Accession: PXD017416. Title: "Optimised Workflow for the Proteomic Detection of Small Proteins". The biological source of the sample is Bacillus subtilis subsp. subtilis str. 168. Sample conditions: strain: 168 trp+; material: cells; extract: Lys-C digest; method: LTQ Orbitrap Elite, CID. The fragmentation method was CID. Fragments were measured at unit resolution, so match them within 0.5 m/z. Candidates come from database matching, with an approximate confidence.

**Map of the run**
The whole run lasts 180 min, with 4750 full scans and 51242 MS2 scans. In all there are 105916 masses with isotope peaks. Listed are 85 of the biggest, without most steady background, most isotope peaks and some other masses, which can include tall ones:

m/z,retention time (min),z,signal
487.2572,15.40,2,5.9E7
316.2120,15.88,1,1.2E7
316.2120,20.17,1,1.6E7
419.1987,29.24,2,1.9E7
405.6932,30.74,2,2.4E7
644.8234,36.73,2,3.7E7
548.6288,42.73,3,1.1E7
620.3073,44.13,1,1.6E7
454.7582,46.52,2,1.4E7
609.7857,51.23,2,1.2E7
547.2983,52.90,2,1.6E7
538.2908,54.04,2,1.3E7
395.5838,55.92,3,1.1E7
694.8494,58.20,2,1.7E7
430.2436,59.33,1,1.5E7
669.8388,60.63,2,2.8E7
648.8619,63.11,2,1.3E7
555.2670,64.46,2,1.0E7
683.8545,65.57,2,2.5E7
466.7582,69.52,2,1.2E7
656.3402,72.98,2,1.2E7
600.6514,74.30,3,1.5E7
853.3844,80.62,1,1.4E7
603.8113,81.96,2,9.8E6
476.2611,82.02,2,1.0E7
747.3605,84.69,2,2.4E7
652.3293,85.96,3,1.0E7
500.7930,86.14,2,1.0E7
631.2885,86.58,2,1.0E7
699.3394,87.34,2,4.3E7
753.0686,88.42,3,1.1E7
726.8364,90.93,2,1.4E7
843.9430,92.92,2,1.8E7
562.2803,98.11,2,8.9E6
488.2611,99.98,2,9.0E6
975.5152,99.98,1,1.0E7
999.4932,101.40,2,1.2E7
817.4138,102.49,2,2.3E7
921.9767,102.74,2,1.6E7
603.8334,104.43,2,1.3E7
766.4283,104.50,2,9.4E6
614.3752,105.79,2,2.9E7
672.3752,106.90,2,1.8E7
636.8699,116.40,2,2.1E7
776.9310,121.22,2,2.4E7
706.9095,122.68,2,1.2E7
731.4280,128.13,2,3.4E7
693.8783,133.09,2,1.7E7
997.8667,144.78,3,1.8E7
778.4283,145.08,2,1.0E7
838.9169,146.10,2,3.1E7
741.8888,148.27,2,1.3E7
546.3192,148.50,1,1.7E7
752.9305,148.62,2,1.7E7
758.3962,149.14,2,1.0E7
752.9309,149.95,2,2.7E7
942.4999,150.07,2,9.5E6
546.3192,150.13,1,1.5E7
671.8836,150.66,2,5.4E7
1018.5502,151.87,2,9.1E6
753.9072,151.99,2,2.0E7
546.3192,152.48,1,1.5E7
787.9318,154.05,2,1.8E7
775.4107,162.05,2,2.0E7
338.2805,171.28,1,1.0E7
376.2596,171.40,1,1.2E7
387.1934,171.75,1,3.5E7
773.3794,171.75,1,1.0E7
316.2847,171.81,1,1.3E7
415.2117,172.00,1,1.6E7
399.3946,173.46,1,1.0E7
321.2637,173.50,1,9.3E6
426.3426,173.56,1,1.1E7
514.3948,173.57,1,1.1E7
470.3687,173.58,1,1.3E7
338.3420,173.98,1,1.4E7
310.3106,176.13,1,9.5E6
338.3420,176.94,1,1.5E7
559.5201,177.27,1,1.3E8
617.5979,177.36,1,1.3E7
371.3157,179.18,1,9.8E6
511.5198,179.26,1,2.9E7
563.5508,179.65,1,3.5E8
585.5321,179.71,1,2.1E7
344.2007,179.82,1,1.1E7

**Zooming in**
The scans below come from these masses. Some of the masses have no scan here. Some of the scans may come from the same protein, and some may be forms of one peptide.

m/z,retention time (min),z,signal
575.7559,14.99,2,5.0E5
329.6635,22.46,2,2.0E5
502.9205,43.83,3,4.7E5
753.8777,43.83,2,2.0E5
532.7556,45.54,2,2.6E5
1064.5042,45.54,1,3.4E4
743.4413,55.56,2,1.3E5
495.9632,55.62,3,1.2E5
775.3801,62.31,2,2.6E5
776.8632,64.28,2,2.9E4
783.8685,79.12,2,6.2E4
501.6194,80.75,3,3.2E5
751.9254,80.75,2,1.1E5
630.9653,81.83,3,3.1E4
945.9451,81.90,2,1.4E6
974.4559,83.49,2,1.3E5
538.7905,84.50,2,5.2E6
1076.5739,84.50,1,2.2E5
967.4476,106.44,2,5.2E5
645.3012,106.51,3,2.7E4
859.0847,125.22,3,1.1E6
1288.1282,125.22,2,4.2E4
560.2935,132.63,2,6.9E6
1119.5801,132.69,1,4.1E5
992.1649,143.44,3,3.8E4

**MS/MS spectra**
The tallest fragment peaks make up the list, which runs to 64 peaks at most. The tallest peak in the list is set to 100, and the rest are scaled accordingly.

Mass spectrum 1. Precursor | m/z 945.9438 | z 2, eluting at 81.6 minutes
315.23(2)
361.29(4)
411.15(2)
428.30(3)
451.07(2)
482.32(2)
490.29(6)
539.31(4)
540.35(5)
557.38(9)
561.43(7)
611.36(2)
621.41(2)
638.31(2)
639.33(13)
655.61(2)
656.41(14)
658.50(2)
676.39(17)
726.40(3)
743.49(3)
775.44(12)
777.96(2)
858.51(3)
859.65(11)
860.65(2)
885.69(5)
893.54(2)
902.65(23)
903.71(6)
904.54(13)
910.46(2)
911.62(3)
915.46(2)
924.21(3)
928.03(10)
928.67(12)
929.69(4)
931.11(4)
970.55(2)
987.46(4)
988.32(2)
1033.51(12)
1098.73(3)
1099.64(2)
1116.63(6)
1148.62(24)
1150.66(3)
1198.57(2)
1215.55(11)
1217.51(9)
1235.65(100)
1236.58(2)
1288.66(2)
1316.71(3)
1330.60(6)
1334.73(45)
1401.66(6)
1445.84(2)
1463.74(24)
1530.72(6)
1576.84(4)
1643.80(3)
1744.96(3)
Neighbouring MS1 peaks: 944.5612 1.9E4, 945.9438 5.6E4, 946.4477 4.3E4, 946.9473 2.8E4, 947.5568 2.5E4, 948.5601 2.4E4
What each peak is: [(361.29, "y3"), (490.29, "y4"), (561.43, "y5"), (676.39, "y6"), (775.44, "y7"), (904.54, "y8"), (1033.51, "y9"), (1148.62, "y10"), (1235.65, "y11"), (1334.73, "y12"), (1463.74, "y13"), (1576.84, "y14"), (910.46, "y16 2+"), (315.23, "b3"), (428.30, "b4"), (557.38, "b5"), (656.41, "b6"), (743.49, "b7"), (858.51, "b8"), (987.46, "b9"), (1116.63, "b10"), (1215.55, "b11"), (1330.60, "b12"), (1401.66, "b13"), (1530.72, "b14"), (1643.80, "b15"), (1744.96, "b16"), (1316.71, "y12-H2O"), (1445.84, "y13-H2O"), (411.15, "b4-NH3"), (539.31, "b5-H2O"), (540.35, "b5-NH3"), (638.31, "b6-H2O"), (639.33, "b6-NH3"), (726.40, "b7-NH3"), (970.55, "b9-NH3"), (1198.57, "b11-NH3"), (988.32, "b9 isotope"), (1236.58, "y11 isotope")]
Proposed peptide: AENLEVSDEEVDAELTK
Conf.: confident
Runners-up: none in contention
Source protein: Trigger factor (tig, P80698)

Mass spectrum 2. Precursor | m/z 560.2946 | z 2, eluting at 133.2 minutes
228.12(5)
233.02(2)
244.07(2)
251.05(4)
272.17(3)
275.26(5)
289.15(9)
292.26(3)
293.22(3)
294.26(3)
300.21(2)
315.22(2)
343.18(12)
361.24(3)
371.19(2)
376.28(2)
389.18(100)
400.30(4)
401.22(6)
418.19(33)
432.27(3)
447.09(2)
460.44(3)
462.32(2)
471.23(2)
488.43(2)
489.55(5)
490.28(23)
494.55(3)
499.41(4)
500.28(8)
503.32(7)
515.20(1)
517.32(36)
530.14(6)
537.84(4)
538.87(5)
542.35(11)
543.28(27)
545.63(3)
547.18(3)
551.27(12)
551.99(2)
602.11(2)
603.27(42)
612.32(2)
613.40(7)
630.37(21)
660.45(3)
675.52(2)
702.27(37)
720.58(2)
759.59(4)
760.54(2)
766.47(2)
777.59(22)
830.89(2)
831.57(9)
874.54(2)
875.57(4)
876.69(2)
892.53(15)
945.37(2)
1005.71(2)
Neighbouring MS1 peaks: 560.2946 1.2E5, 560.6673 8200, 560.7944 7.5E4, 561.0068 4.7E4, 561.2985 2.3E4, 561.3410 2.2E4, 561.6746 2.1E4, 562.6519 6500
What each peak is: [(289.15, "y2"), (418.19, "y3"), (517.32, "y4"), (630.37, "y5"), (777.59, "y6"), (389.18, "y6 2+"), (892.53, "y7"), (503.32, "y8 2+"), (228.12, "b2"), (343.18, "b3"), (490.28, "b4"), (603.27, "b5"), (702.27, "b6"), (831.57, "b7"), (945.37, "b8"), (272.17, "y2-NH3"), (400.30, "y3-H2O"), (401.22, "y3-NH3"), (500.28, "y4-NH3"), (612.32, "y5-H2O"), (613.40, "y5-NH3"), (315.22, "a3"), (551.27, "p-H2O 2+")]
Proposed peptide: (carb)-AIDFLVENR
Conf.: probable
Runners-up: none in contention
Source protein: Trigger factor (tig, P80698)

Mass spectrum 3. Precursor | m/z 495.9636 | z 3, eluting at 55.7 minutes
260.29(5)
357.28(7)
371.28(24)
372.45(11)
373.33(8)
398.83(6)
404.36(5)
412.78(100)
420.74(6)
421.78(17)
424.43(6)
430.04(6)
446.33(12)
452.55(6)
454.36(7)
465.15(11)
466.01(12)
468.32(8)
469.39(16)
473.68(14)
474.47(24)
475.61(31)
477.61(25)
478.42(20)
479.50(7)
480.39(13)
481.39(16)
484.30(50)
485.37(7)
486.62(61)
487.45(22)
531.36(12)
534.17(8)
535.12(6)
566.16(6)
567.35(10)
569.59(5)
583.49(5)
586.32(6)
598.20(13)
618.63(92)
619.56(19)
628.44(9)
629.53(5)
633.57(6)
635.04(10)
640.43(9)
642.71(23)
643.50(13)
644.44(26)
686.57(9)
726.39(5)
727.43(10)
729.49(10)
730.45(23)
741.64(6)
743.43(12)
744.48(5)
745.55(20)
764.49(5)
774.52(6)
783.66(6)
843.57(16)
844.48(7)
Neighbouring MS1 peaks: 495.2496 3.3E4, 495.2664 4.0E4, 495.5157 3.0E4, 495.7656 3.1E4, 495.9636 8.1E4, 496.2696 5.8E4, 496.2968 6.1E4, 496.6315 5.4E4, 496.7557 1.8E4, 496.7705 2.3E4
What each peak is: [(531.36, "y5"), (644.44, "y6"), (745.55, "y7"), (486.62, "y9 2+"), (628.44, "b5"), (741.64, "b6"), (371.28, "b6 2+"), (421.78, "b7 2+"), (412.78, "b7-H2O 2+"), (469.39, "b8-H2O 2+"), (635.04, "b11 2+ or y12-H2O 2+")]
Proposed peptide: (carb)-RVKSNLTLEAIAK
Conf.: likely
Runners-up: RVK(carb)SNLTLEAIAK (unlikely)
Source protein: Trigger factor (tig, P80698), if the peptide is right

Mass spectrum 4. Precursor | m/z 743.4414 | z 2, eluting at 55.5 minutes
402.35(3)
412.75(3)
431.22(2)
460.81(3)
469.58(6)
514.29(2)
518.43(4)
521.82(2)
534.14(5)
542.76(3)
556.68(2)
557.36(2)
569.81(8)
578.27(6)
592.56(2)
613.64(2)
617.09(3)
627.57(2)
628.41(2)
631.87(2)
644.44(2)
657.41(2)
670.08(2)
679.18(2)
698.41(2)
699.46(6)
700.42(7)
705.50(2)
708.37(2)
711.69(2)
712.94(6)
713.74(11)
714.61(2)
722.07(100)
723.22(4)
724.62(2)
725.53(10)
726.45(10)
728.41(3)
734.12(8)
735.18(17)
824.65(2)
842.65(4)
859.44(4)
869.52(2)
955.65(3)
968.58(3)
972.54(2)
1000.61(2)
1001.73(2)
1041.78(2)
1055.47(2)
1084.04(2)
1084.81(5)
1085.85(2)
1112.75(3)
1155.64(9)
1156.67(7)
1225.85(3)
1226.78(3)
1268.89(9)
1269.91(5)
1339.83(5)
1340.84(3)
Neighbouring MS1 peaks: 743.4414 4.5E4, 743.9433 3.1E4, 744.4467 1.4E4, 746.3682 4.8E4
What each peak is: [(402.35, "y4"), (972.54, "y9"), (628.41, "b5"), (842.65, "b7"), (1084.81, "b9"), (1155.64, "b10"), (1268.89, "b11"), (1339.83, "b12"), (724.62, "b6-NH3"), (824.65, "b7-H2O"), (734.12, "p-H2O 2+"), (1085.85, "b9 isotope"), (1156.67, "b10 isotope"), (1340.84, "b12 isotope")]
Proposed peptide: (carb)-RVKSNLTLEAIAK
Conf.: likely
Runners-up: RVK(carb)SNLTLEAIAK (unlikely)
Source protein: Trigger factor (tig, P80698)

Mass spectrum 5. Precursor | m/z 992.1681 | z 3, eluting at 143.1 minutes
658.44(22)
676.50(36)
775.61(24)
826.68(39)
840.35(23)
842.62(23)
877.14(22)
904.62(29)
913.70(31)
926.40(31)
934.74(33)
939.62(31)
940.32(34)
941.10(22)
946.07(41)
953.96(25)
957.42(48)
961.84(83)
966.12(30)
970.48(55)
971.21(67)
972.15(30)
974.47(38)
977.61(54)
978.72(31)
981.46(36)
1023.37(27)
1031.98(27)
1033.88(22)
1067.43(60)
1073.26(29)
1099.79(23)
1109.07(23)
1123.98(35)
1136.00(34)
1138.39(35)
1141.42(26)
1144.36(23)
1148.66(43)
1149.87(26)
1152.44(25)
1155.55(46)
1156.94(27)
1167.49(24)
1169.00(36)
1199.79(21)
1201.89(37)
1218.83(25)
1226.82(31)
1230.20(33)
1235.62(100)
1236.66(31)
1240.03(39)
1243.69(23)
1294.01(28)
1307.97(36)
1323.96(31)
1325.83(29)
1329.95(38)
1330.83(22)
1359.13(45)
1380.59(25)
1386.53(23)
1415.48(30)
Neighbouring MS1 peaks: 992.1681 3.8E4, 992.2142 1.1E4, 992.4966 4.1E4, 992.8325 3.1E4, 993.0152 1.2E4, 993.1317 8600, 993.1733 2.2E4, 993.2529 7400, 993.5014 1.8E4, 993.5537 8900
Against scan 1, the neutral mass is about 1083.61 Da heavier. The peaks in common include that scan's y6, y7, y8, y10 and y11.
What each peak is: [(676.50, "y6"), (775.61, "y7"), (904.62, "y8"), (1148.66, "y10"), (1235.62, "y11"), (946.07, "y17 2+"), (1031.98, "y18 2+"), (1067.43, "y19 2+"), (1123.98, "y20 2+"), (658.44, "b6"), (842.62, "b8"), (913.70, "b9"), (1155.55, "b11"), (1307.97, "b24 2+"), (1236.66, "y11 isotope")]
Proposed peptide: SNLTLEAIAK(carb)AENLEVSDEEVDAELTK
Conf.: probable
Runners-up: none in contention
Source protein: Trigger factor (tig, P80698)

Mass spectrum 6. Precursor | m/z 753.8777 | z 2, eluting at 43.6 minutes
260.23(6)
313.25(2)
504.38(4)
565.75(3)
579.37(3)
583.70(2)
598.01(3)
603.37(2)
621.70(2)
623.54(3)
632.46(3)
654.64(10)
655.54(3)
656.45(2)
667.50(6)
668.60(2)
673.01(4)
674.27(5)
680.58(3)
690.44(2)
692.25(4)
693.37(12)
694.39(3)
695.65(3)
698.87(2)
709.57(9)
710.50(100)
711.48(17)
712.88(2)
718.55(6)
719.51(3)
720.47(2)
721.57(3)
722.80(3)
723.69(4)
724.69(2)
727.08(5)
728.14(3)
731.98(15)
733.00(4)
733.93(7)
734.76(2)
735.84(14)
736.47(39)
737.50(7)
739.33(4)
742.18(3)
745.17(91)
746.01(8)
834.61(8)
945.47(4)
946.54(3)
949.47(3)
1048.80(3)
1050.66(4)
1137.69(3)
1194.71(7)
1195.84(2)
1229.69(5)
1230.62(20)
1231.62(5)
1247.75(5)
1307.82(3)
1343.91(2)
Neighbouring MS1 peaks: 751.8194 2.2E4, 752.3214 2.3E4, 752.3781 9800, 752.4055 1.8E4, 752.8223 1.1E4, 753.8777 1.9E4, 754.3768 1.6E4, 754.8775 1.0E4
What each peak is: [(260.23, "y2"), (504.38, "y4"), (632.46, "y5"), (834.61, "y7"), (949.47, "y8"), (1050.66, "y9"), (1137.69, "y10"), (1194.71, "y11"), (598.01, "y11 2+"), (1307.82, "y12"), (654.64, "y12 2+"), (313.25, "b3"), (1247.75, "b12"), (1229.69, "b12-H2O"), (1230.62, "b12-NH3"), (745.17, "p-H2O 2+"), (1195.84, "y11 isotope"), (1231.62, "b12-NH3 isotope")]
Proposed peptide: QAIGSTDAMKEDLK
Conf.: confident
Runners-up: none in contention
Source protein: Trigger factor (tig, P80698)

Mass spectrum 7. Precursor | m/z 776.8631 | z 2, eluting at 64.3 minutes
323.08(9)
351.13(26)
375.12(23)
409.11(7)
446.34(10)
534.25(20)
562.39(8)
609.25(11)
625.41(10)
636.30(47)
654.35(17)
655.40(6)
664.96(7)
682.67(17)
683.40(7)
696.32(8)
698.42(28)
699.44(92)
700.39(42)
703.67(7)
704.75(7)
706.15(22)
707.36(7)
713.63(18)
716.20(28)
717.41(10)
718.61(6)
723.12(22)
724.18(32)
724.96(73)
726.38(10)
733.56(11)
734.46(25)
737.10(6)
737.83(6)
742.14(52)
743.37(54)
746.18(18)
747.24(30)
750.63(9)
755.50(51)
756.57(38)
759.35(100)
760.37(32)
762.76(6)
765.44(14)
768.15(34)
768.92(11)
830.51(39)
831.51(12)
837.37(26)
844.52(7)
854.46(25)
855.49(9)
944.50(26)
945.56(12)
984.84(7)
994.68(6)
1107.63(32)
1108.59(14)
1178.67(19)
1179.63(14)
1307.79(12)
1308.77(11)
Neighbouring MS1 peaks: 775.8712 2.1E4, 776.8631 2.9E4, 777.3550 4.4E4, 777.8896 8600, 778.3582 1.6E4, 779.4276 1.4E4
What each peak is: [(699.44, "y6"), (830.51, "y7"), (944.50, "y8"), (1107.63, "y9"), (1178.67, "y10"), (1307.79, "y11"), (654.35, "y11 2+"), (375.12, "b3"), (446.34, "b4"), (609.25, "b5"), (854.46, "b7"), (837.37, "b7-NH3"), (768.15, "p-H2O 2+"), (700.39, "y6 isotope"), (831.51, "y7 isotope"), (855.49, "b7 isotope"), (945.56, "y8 isotope"), (1108.59, "y9 isotope"), (1179.63, "y10 isotope"), (1308.77, "y11 isotope")]
Proposed peptide: (carb)-MAEAYNMPVENIK
Conf.: likely
Runners-up: none in contention
Source protein: Trigger factor (tig, P80698), if the peptide is right

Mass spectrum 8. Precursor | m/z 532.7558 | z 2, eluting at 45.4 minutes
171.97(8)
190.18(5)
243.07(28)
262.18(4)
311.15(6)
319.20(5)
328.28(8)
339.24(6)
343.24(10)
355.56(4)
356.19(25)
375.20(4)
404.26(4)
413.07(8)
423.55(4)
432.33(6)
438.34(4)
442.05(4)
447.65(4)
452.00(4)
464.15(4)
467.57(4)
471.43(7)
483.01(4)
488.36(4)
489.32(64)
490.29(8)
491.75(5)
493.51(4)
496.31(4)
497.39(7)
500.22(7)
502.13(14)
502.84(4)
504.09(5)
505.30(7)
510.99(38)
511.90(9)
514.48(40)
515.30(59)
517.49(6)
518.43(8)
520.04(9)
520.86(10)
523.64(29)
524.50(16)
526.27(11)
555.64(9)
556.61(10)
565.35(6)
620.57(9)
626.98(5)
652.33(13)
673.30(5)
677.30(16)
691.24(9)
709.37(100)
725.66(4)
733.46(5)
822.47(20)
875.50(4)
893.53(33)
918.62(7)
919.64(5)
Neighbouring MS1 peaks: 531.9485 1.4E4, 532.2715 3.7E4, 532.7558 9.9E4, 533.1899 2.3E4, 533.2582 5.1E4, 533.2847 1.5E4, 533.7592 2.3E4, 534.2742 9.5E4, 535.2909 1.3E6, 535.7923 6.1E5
What each peak is: [(464.15, "y4"), (565.35, "y5"), (652.33, "y6"), (709.37, "y7"), (822.47, "y8"), (893.53, "y9"), (243.07, "b2"), (356.19, "b3"), (500.22, "b5"), (691.24, "y7-H2O"), (875.50, "y9-H2O"), (339.24, "b3-NH3"), (328.28, "a3"), (523.64, "p-H2O 2+")]
Proposed peptide: (carb)-QAIGSTDAMK
Conf.: probable
Runners-up: none in contention
Source protein: Trigger factor (tig, P80698)

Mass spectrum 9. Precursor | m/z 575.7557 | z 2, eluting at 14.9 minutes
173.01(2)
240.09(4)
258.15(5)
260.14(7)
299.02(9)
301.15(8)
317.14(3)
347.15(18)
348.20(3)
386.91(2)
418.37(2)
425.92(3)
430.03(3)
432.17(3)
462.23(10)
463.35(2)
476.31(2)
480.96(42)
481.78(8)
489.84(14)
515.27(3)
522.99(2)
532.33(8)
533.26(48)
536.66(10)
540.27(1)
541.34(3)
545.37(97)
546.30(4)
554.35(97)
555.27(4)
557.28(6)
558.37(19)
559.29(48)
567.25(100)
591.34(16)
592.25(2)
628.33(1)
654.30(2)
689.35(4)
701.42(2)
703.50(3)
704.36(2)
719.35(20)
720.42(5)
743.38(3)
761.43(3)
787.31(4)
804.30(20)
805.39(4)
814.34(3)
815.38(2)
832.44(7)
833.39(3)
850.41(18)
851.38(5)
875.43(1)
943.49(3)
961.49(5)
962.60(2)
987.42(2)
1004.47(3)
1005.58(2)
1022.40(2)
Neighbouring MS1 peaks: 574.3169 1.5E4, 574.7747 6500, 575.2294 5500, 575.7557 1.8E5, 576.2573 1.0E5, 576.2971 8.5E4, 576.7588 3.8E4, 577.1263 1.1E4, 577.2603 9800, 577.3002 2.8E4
What each peak is: [(347.15, "y3"), (462.23, "y4"), (591.34, "y5"), (719.35, "y6"), (850.41, "y7"), (489.84, "y8 2+"), (301.15, "b2"), (432.17, "b3"), (689.35, "b5"), (804.30, "b6"), (875.43, "b7"), (1004.47, "b8"), (258.15, "y2-H2O"), (701.42, "y6-H2O"), (832.44, "y7-H2O"), (961.49, "y8-NH3"), (480.96, "y8-H2O 2+"), (787.31, "b6-NH3"), (987.42, "b8-NH3"), (463.35, "y4 isotope"), (592.25, "y5 isotope"), (720.42, "y6 isotope"), (805.39, "b6 isotope"), (851.38, "y7 isotope"), (962.60, "y8-NH3 isotope"), (1005.58, "b8 isotope")]
Proposed peptide: (carb)-EQMKEDAEK
Conf.: probable
Runners-up: none in contention
Source protein: Trigger factor (tig, P80698)

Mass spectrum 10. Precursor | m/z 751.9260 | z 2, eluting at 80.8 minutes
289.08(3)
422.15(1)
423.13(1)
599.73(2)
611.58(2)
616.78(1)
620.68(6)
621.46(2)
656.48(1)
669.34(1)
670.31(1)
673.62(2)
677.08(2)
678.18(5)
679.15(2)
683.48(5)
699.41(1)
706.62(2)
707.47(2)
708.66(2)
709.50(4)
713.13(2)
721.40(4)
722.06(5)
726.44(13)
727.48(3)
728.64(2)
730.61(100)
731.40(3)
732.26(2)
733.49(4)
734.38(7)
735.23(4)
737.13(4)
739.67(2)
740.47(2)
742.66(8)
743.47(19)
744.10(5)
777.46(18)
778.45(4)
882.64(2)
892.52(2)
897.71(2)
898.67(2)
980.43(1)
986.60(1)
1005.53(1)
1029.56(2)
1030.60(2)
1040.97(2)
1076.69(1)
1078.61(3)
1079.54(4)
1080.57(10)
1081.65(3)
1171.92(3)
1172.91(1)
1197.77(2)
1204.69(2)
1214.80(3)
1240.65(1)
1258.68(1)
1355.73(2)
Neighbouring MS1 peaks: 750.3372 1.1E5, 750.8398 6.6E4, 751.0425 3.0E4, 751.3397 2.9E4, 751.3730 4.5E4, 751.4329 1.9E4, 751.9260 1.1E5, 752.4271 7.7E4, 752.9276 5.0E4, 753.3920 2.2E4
Relative to scan 2, the neutral mass is about 383.26 Da heavier. Shared peaks include scan 2's y2 and y6. Moved by the same mass: that scan's b3 to 726.44 (b6 here), b7 to 1214.80 (b10 here).
What each peak is: [(289.08, "y2"), (777.46, "y6"), (726.44, "b6"), (1214.80, "b10"), (709.50, "b6-NH3"), (727.48, "b6 isotope"), (778.45, "y6 isotope")]
Proposed peptide: (carb)-VRKAIDFLVENR
Conf.: likely
Runners-up: none in contention
Source protein: Trigger factor (tig, P80698), if the peptide is right

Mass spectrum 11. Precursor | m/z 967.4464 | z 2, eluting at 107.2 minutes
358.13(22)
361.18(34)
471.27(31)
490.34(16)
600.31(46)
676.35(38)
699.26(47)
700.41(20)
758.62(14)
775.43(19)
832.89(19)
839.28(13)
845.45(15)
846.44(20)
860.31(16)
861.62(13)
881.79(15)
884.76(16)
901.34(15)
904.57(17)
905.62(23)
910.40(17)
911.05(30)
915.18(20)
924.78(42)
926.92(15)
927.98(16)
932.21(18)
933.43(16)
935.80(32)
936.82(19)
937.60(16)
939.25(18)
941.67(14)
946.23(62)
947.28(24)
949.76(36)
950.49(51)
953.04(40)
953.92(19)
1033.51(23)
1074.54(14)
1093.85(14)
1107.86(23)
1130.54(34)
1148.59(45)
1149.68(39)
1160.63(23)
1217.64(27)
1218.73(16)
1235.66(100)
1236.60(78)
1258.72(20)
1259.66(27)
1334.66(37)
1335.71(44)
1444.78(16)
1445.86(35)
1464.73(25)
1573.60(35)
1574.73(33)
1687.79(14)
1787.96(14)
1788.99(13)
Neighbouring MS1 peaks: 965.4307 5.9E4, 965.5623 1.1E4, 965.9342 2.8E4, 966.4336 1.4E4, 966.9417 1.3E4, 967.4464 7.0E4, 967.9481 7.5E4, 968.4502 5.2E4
Relative to scan 1, the neutral mass is about 43.01 Da heavier. Recurring here: scan 1's y6, y7, y8, y9, y10, y11, y12 and y16 2+. Moved by the same mass: scan 1's b3 to 358.13, b4 to 471.27, b5 to 600.31, b6 to 699.26, b8 to 901.34.
What each peak is: [(361.18, "y3"), (490.34, "y4"), (676.35, "y6"), (775.43, "y7"), (904.57, "y8"), (1033.51, "y9"), (1148.59, "y10"), (1235.66, "y11"), (1334.66, "y12"), (910.40, "y16 2+"), (358.13, "b3"), (471.27, "b4"), (600.31, "b5"), (699.26, "b6"), (901.34, "b8"), (1444.78, "b13"), (1573.60, "b14"), (1217.64, "y11-H2O"), (700.41, "b6 isotope"), (1149.68, "y10 isotope"), (1218.73, "y11-H2O isotope"), (1236.60, "y11 isotope"), (1574.73, "b14 isotope")]
Proposed peptide: (carb)-AENLEVSDEEVDAELTK
Conf.: probable
Runners-up: none in contention
Source protein: Trigger factor (tig, P80698)

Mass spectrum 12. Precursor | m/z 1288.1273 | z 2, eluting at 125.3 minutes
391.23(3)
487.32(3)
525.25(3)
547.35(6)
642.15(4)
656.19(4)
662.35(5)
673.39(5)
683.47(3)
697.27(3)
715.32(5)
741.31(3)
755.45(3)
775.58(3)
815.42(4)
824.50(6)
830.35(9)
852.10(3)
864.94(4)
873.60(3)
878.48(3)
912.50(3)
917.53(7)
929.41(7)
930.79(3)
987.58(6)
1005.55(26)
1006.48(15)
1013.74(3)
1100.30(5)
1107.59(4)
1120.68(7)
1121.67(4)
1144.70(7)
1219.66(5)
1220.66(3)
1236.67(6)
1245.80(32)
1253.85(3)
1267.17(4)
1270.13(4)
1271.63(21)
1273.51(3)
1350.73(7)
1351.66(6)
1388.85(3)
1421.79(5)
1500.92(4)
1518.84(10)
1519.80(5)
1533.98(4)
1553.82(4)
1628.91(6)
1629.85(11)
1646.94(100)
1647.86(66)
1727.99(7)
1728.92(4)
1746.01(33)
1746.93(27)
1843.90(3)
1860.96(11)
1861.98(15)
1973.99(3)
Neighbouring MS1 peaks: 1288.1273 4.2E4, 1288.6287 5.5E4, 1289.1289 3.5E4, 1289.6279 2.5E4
What each peak is: [(391.23, "y3"), (547.35, "y4"), (662.35, "y5"), (775.58, "y6"), (1005.55, "y8"), (1120.68, "y9"), (1219.66, "y10"), (1350.73, "y11"), (1421.79, "y12"), (1646.94, "y14"), (1746.01, "y15"), (873.60, "y15 2+"), (1860.96, "y16"), (1973.99, "y17"), (1144.70, "y20 2+"), (715.32, "b7"), (830.35, "b8"), (929.41, "b9"), (1628.91, "y14-H2O"), (1629.85, "y14-NH3"), (1727.99, "y15-H2O"), (1843.90, "y16-NH3"), (697.27, "b7-H2O"), (912.50, "b9-NH3"), (1553.82, "b15-NH3"), (1006.48, "y8 isotope"), (1121.67, "y9 isotope"), (1220.66, "y10 isotope"), (1351.66, "y11 isotope"), (1647.86, "y14 isotope"), (1746.93, "y15 isotope"), (1861.98, "y16 isotope")]
Proposed peptide: ASENAEIDVPQAMVDTELDRMLK
Conf.: confident
Runners-up: none in contention
Source protein: Trigger factor (tig, P80698)

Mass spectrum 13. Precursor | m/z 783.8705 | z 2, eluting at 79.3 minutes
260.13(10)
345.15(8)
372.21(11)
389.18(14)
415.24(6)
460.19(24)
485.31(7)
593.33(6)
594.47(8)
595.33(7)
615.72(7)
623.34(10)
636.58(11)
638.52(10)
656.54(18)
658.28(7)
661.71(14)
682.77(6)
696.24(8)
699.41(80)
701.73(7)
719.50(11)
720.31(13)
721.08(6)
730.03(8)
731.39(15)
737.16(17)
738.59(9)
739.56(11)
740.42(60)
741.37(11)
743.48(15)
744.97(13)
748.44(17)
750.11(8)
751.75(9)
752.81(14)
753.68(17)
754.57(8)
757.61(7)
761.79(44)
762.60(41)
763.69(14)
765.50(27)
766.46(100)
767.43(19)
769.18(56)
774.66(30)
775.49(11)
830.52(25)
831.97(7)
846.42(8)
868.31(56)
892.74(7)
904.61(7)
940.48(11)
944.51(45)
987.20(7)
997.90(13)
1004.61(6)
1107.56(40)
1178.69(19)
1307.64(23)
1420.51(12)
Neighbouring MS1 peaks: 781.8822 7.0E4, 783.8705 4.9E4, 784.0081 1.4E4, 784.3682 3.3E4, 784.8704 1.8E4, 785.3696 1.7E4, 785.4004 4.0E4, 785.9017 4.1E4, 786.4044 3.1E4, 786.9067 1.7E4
What each peak is: [(699.41, "y6"), (830.52, "y7"), (944.51, "y8"), (1107.56, "y9"), (1178.69, "y10"), (1307.64, "y11"), (389.18, "b3"), (460.19, "b4"), (623.34, "b5"), (737.16, "b6"), (868.31, "b7"), (1420.51, "b12"), (485.31, "y4-H2O"), (720.31, "b6-NH3"), (260.13, "b2 or y2"), (774.66, "p-H2O 2+")]
Proposed peptide: (cam)-MAEAYNMPVENIK
Conf.: likely
Runners-up: none in contention
Source protein: Trigger factor (tig, P80698), if the peptide is right

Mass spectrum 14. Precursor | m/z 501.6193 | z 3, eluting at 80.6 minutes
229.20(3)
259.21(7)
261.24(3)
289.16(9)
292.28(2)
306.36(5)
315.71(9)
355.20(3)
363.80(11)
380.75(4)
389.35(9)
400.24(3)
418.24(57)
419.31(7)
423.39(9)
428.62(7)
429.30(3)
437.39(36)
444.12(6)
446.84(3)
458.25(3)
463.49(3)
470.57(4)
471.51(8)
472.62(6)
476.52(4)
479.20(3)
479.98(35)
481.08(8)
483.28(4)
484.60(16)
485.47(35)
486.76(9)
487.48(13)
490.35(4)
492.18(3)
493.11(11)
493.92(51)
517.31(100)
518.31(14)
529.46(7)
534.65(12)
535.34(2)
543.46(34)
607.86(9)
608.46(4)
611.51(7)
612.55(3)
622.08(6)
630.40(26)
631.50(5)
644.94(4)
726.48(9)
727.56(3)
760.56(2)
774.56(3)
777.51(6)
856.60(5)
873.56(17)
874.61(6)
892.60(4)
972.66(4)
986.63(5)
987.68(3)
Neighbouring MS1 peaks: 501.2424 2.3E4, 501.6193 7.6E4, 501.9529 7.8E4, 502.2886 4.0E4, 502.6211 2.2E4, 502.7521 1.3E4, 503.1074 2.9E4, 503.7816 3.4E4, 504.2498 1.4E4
What each peak is: [(289.16, "y2"), (418.24, "y3"), (517.31, "y4"), (259.21, "y4 2+"), (630.40, "y5"), (315.71, "y5 2+"), (777.51, "y6"), (389.35, "y6 2+"), (892.60, "y7"), (446.84, "y7 2+"), (611.51, "b5"), (726.48, "b6"), (363.80, "b6 2+"), (873.56, "b7"), (437.39, "b7 2+"), (986.63, "b8"), (493.92, "b8 2+"), (543.46, "b9 2+"), (607.86, "b10 2+"), (400.24, "y3-H2O"), (534.65, "b9-H2O 2+"), (419.31, "y3 isotope"), (518.31, "y4 isotope"), (612.55, "b5 isotope"), (631.50, "y5 isotope"), (727.56, "b6 isotope"), (874.61, "b7 isotope"), (987.68, "b8 isotope")]
Proposed peptide: (carb)-VRKAIDFLVENR
Conf.: possible
Runners-up: VRK(carb)AIDFLVENR (unlikely)
Source protein: Trigger factor (tig, P80698)

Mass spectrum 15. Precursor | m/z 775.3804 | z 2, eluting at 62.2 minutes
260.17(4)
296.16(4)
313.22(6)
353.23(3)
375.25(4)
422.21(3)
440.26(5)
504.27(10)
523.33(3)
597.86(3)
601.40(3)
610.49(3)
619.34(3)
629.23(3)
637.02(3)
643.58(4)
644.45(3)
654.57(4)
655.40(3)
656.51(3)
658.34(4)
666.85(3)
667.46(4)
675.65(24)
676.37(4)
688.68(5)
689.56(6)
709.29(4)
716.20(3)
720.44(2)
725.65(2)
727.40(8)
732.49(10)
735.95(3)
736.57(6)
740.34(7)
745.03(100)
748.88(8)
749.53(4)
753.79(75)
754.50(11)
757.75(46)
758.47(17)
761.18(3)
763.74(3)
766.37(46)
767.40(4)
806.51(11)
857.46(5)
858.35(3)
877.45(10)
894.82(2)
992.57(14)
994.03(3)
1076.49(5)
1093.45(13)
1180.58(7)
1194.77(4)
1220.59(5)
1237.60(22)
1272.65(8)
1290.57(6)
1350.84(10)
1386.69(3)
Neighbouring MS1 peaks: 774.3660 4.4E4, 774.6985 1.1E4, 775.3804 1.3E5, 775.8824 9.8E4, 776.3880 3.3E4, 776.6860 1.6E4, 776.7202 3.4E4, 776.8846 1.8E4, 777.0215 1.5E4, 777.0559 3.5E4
Against scan 6, the neutral mass is about 43.01 Da heavier. Recurring here: scan 6's b3, y2 and y4. Moved by the same mass: that scan's b12 to 1290.57, y7 to 877.45, y8 to 992.57, y9 to 1093.45, y10 to 1180.58.
What each peak is: [(260.17, "y2"), (375.25, "y3"), (504.27, "y4"), (806.51, "y6"), (877.45, "y7"), (992.57, "y8"), (1093.45, "y9"), (1180.58, "y10"), (1237.60, "y11"), (619.34, "y11 2+"), (1350.84, "y12"), (313.22, "b3"), (1290.57, "b12"), (658.34, "y5-NH3"), (1076.49, "y9-NH3"), (1220.59, "y11-NH3"), (296.16, "b3-NH3"), (353.23, "b4-NH3"), (440.26, "b5-NH3"), (727.40, "b8-NH3"), (857.46, "b9-H2O"), (1272.65, "b12-H2O"), (1386.69, "b13-NH3"), (766.37, "p-H2O 2+")]
Proposed peptide: QAIGSTDAMK(carb)EDLK
Conf.: probable
Runners-up: none in contention
Source protein: Trigger factor (tig, P80698)

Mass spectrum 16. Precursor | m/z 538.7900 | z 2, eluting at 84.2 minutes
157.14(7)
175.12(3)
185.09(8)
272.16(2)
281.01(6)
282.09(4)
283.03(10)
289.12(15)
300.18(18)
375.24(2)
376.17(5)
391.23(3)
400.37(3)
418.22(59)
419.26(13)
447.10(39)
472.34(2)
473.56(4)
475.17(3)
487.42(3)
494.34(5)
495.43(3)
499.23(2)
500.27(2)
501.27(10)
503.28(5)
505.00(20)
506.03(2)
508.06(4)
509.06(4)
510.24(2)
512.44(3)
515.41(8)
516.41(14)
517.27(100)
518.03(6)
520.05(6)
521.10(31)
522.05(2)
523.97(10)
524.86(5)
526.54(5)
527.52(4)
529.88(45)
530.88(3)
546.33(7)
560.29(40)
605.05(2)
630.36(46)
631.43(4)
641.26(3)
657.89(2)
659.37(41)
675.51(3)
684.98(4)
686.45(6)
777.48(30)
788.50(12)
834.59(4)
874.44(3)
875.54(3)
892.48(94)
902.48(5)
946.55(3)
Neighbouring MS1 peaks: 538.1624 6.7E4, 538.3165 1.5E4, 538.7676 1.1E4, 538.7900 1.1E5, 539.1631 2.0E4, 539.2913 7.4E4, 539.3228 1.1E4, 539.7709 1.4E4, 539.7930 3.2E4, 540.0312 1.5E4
Against scan 2, the neutral mass is about 43.01 Da lighter. Recurring here: scan 2's y2, y3, y4, y5, y6, y7 and y8 2+. Moved by the same mass: that scan's b2 to 185.09, b3 to 300.18, b5 to 560.29, b6 to 659.37, b7 to 788.50.
What each peak is: [(175.12, "y1"), (289.12, "y2"), (418.22, "y3"), (517.27, "y4"), (630.36, "y5"), (777.48, "y6"), (892.48, "y7"), (503.28, "y8 2+"), (185.09, "b2"), (300.18, "b3"), (560.29, "b5"), (659.37, "b6"), (788.50, "b7"), (902.48, "b8"), (499.23, "y4-H2O"), (447.10, "b4 or y7 2+"), (529.88, "p-H2O 2+"), (419.26, "y3 isotope")]
Proposed peptide: AIDFLVENR
Conf.: confident
Runners-up: none in contention
Source protein: Trigger factor (tig, P80698)

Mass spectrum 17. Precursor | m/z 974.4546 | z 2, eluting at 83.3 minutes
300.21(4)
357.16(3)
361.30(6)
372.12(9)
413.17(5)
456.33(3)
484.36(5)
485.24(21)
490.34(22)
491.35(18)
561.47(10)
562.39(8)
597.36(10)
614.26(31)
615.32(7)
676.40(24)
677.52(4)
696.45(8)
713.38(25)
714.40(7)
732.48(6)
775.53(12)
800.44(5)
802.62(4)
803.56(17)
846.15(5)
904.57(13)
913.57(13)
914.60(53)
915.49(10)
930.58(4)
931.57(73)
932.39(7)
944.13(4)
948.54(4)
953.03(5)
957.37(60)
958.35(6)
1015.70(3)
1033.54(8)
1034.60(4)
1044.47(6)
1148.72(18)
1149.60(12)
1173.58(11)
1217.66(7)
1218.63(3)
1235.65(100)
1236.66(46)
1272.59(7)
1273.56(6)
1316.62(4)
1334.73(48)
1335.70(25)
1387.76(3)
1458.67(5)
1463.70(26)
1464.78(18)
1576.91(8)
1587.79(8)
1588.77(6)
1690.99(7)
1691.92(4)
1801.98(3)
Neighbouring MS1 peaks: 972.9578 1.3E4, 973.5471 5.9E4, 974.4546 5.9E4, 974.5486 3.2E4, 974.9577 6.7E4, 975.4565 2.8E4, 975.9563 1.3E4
Against scan 1, the neutral mass is about 57.02 Da heavier. Recurring here: scan 1's y7, y8, y9, y10, y11, y12, y13 and y14. Shifted by that mass: scan 1's b3 to 372.12, b4 to 485.24, b5 to 614.26, b6 to 713.38, b7 to 800.44.
What each peak is: [(361.30, "y3"), (490.34, "y4"), (561.47, "y5"), (676.40, "y6"), (775.53, "y7"), (904.57, "y8"), (1033.54, "y9"), (1148.72, "y10"), (1235.65, "y11"), (1334.73, "y12"), (1463.70, "y13"), (732.48, "y13 2+"), (1576.91, "y14"), (1690.99, "y15"), (846.15, "y15 2+"), (372.12, "b3"), (485.24, "b4"), (614.26, "b5"), (713.38, "b6"), (800.44, "b7"), (915.49, "b8"), (1044.47, "b9"), (1173.58, "b10"), (1272.59, "b11"), (1387.76, "b12"), (1458.67, "b13"), (1587.79, "b14"), (1015.70, "y9-H2O"), (1217.66, "y11-H2O"), (1316.62, "y12-H2O"), (597.36, "b5-NH3"), (696.45, "b6-NH3"), (615.32, "b5 isotope"), (677.52, "y6 isotope"), (714.40, "b6 isotope"), (1034.60, "y9 isotope"), (1149.60, "y10 isotope"), (1236.66, "y11 isotope"), (1273.56, "b11 isotope"), (1335.70, "y12 isotope"), (1464.78, "y13 isotope"), (1588.77, "b14 isotope"), (1691.92, "y15 isotope")]
Proposed peptide: (cam)-AENLEVSDEEVDAELTK
Conf.: likely
Runners-up: none in contention
Source protein: Trigger factor (tig, P80698), if the peptide is right

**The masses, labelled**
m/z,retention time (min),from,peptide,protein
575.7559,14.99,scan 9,(carb)-EQMKEDAEK,tig
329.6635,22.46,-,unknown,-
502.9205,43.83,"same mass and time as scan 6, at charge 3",QAIGSTDAMKEDLK,tig
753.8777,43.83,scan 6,QAIGSTDAMKEDLK,tig
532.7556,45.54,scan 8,(carb)-QAIGSTDAMK,tig
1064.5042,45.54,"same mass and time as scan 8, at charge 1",(carb)-QAIGSTDAMK,tig
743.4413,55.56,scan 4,(carb)-RVKSNLTLEAIAK (site uncertain),tig
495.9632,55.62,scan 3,(carb)-RVKSNLTLEAIAK (uncertain),"tig, if the peptide is right"
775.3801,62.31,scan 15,QAIGSTDAMK(carb)EDLK,tig
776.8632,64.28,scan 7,(carb)-MAEAYNMPVENIK (uncertain),"tig, if the peptide is right"
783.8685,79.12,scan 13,(cam)-MAEAYNMPVENIK (uncertain),"tig, if the peptide is right"
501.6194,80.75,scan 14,(carb)-VRKAIDFLVENR (site uncertain),tig
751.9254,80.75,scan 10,(carb)-VRKAIDFLVENR (uncertain),"tig, if the peptide is right"
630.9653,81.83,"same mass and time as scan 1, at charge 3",AENLEVSDEEVDAELTK,tig
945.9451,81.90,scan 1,AENLEVSDEEVDAELTK,tig
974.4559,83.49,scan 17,(cam)-AENLEVSDEEVDAELTK (uncertain),"tig, if the peptide is right"
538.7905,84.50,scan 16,AIDFLVENR,tig
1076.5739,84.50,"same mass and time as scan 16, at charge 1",AIDFLVENR,tig
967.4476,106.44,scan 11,(carb)-AENLEVSDEEVDAELTK,tig
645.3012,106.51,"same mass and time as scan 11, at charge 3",(carb)-AENLEVSDEEVDAELTK,tig
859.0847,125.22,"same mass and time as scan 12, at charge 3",ASENAEIDVPQAMVDTELDRMLK,tig
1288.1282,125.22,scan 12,ASENAEIDVPQAMVDTELDRMLK,tig
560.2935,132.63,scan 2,(carb)-AIDFLVENR,tig
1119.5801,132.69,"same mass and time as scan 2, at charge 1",(carb)-AIDFLVENR,tig
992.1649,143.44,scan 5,SNLTLEAIAK(carb)AENLEVSDEEVDAELTK,tig

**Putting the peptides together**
- Scans 1, 2, 4, 5, 6, 8, 9, 11, 12, 14, 15 and 16: 9 peptides of Trigger factor (tig, P80698). These scans cover residues 296-318, 347-385 and 399-424 of its 424 residues. Scans 3, 7, 10, 13 and 17 may belong here too.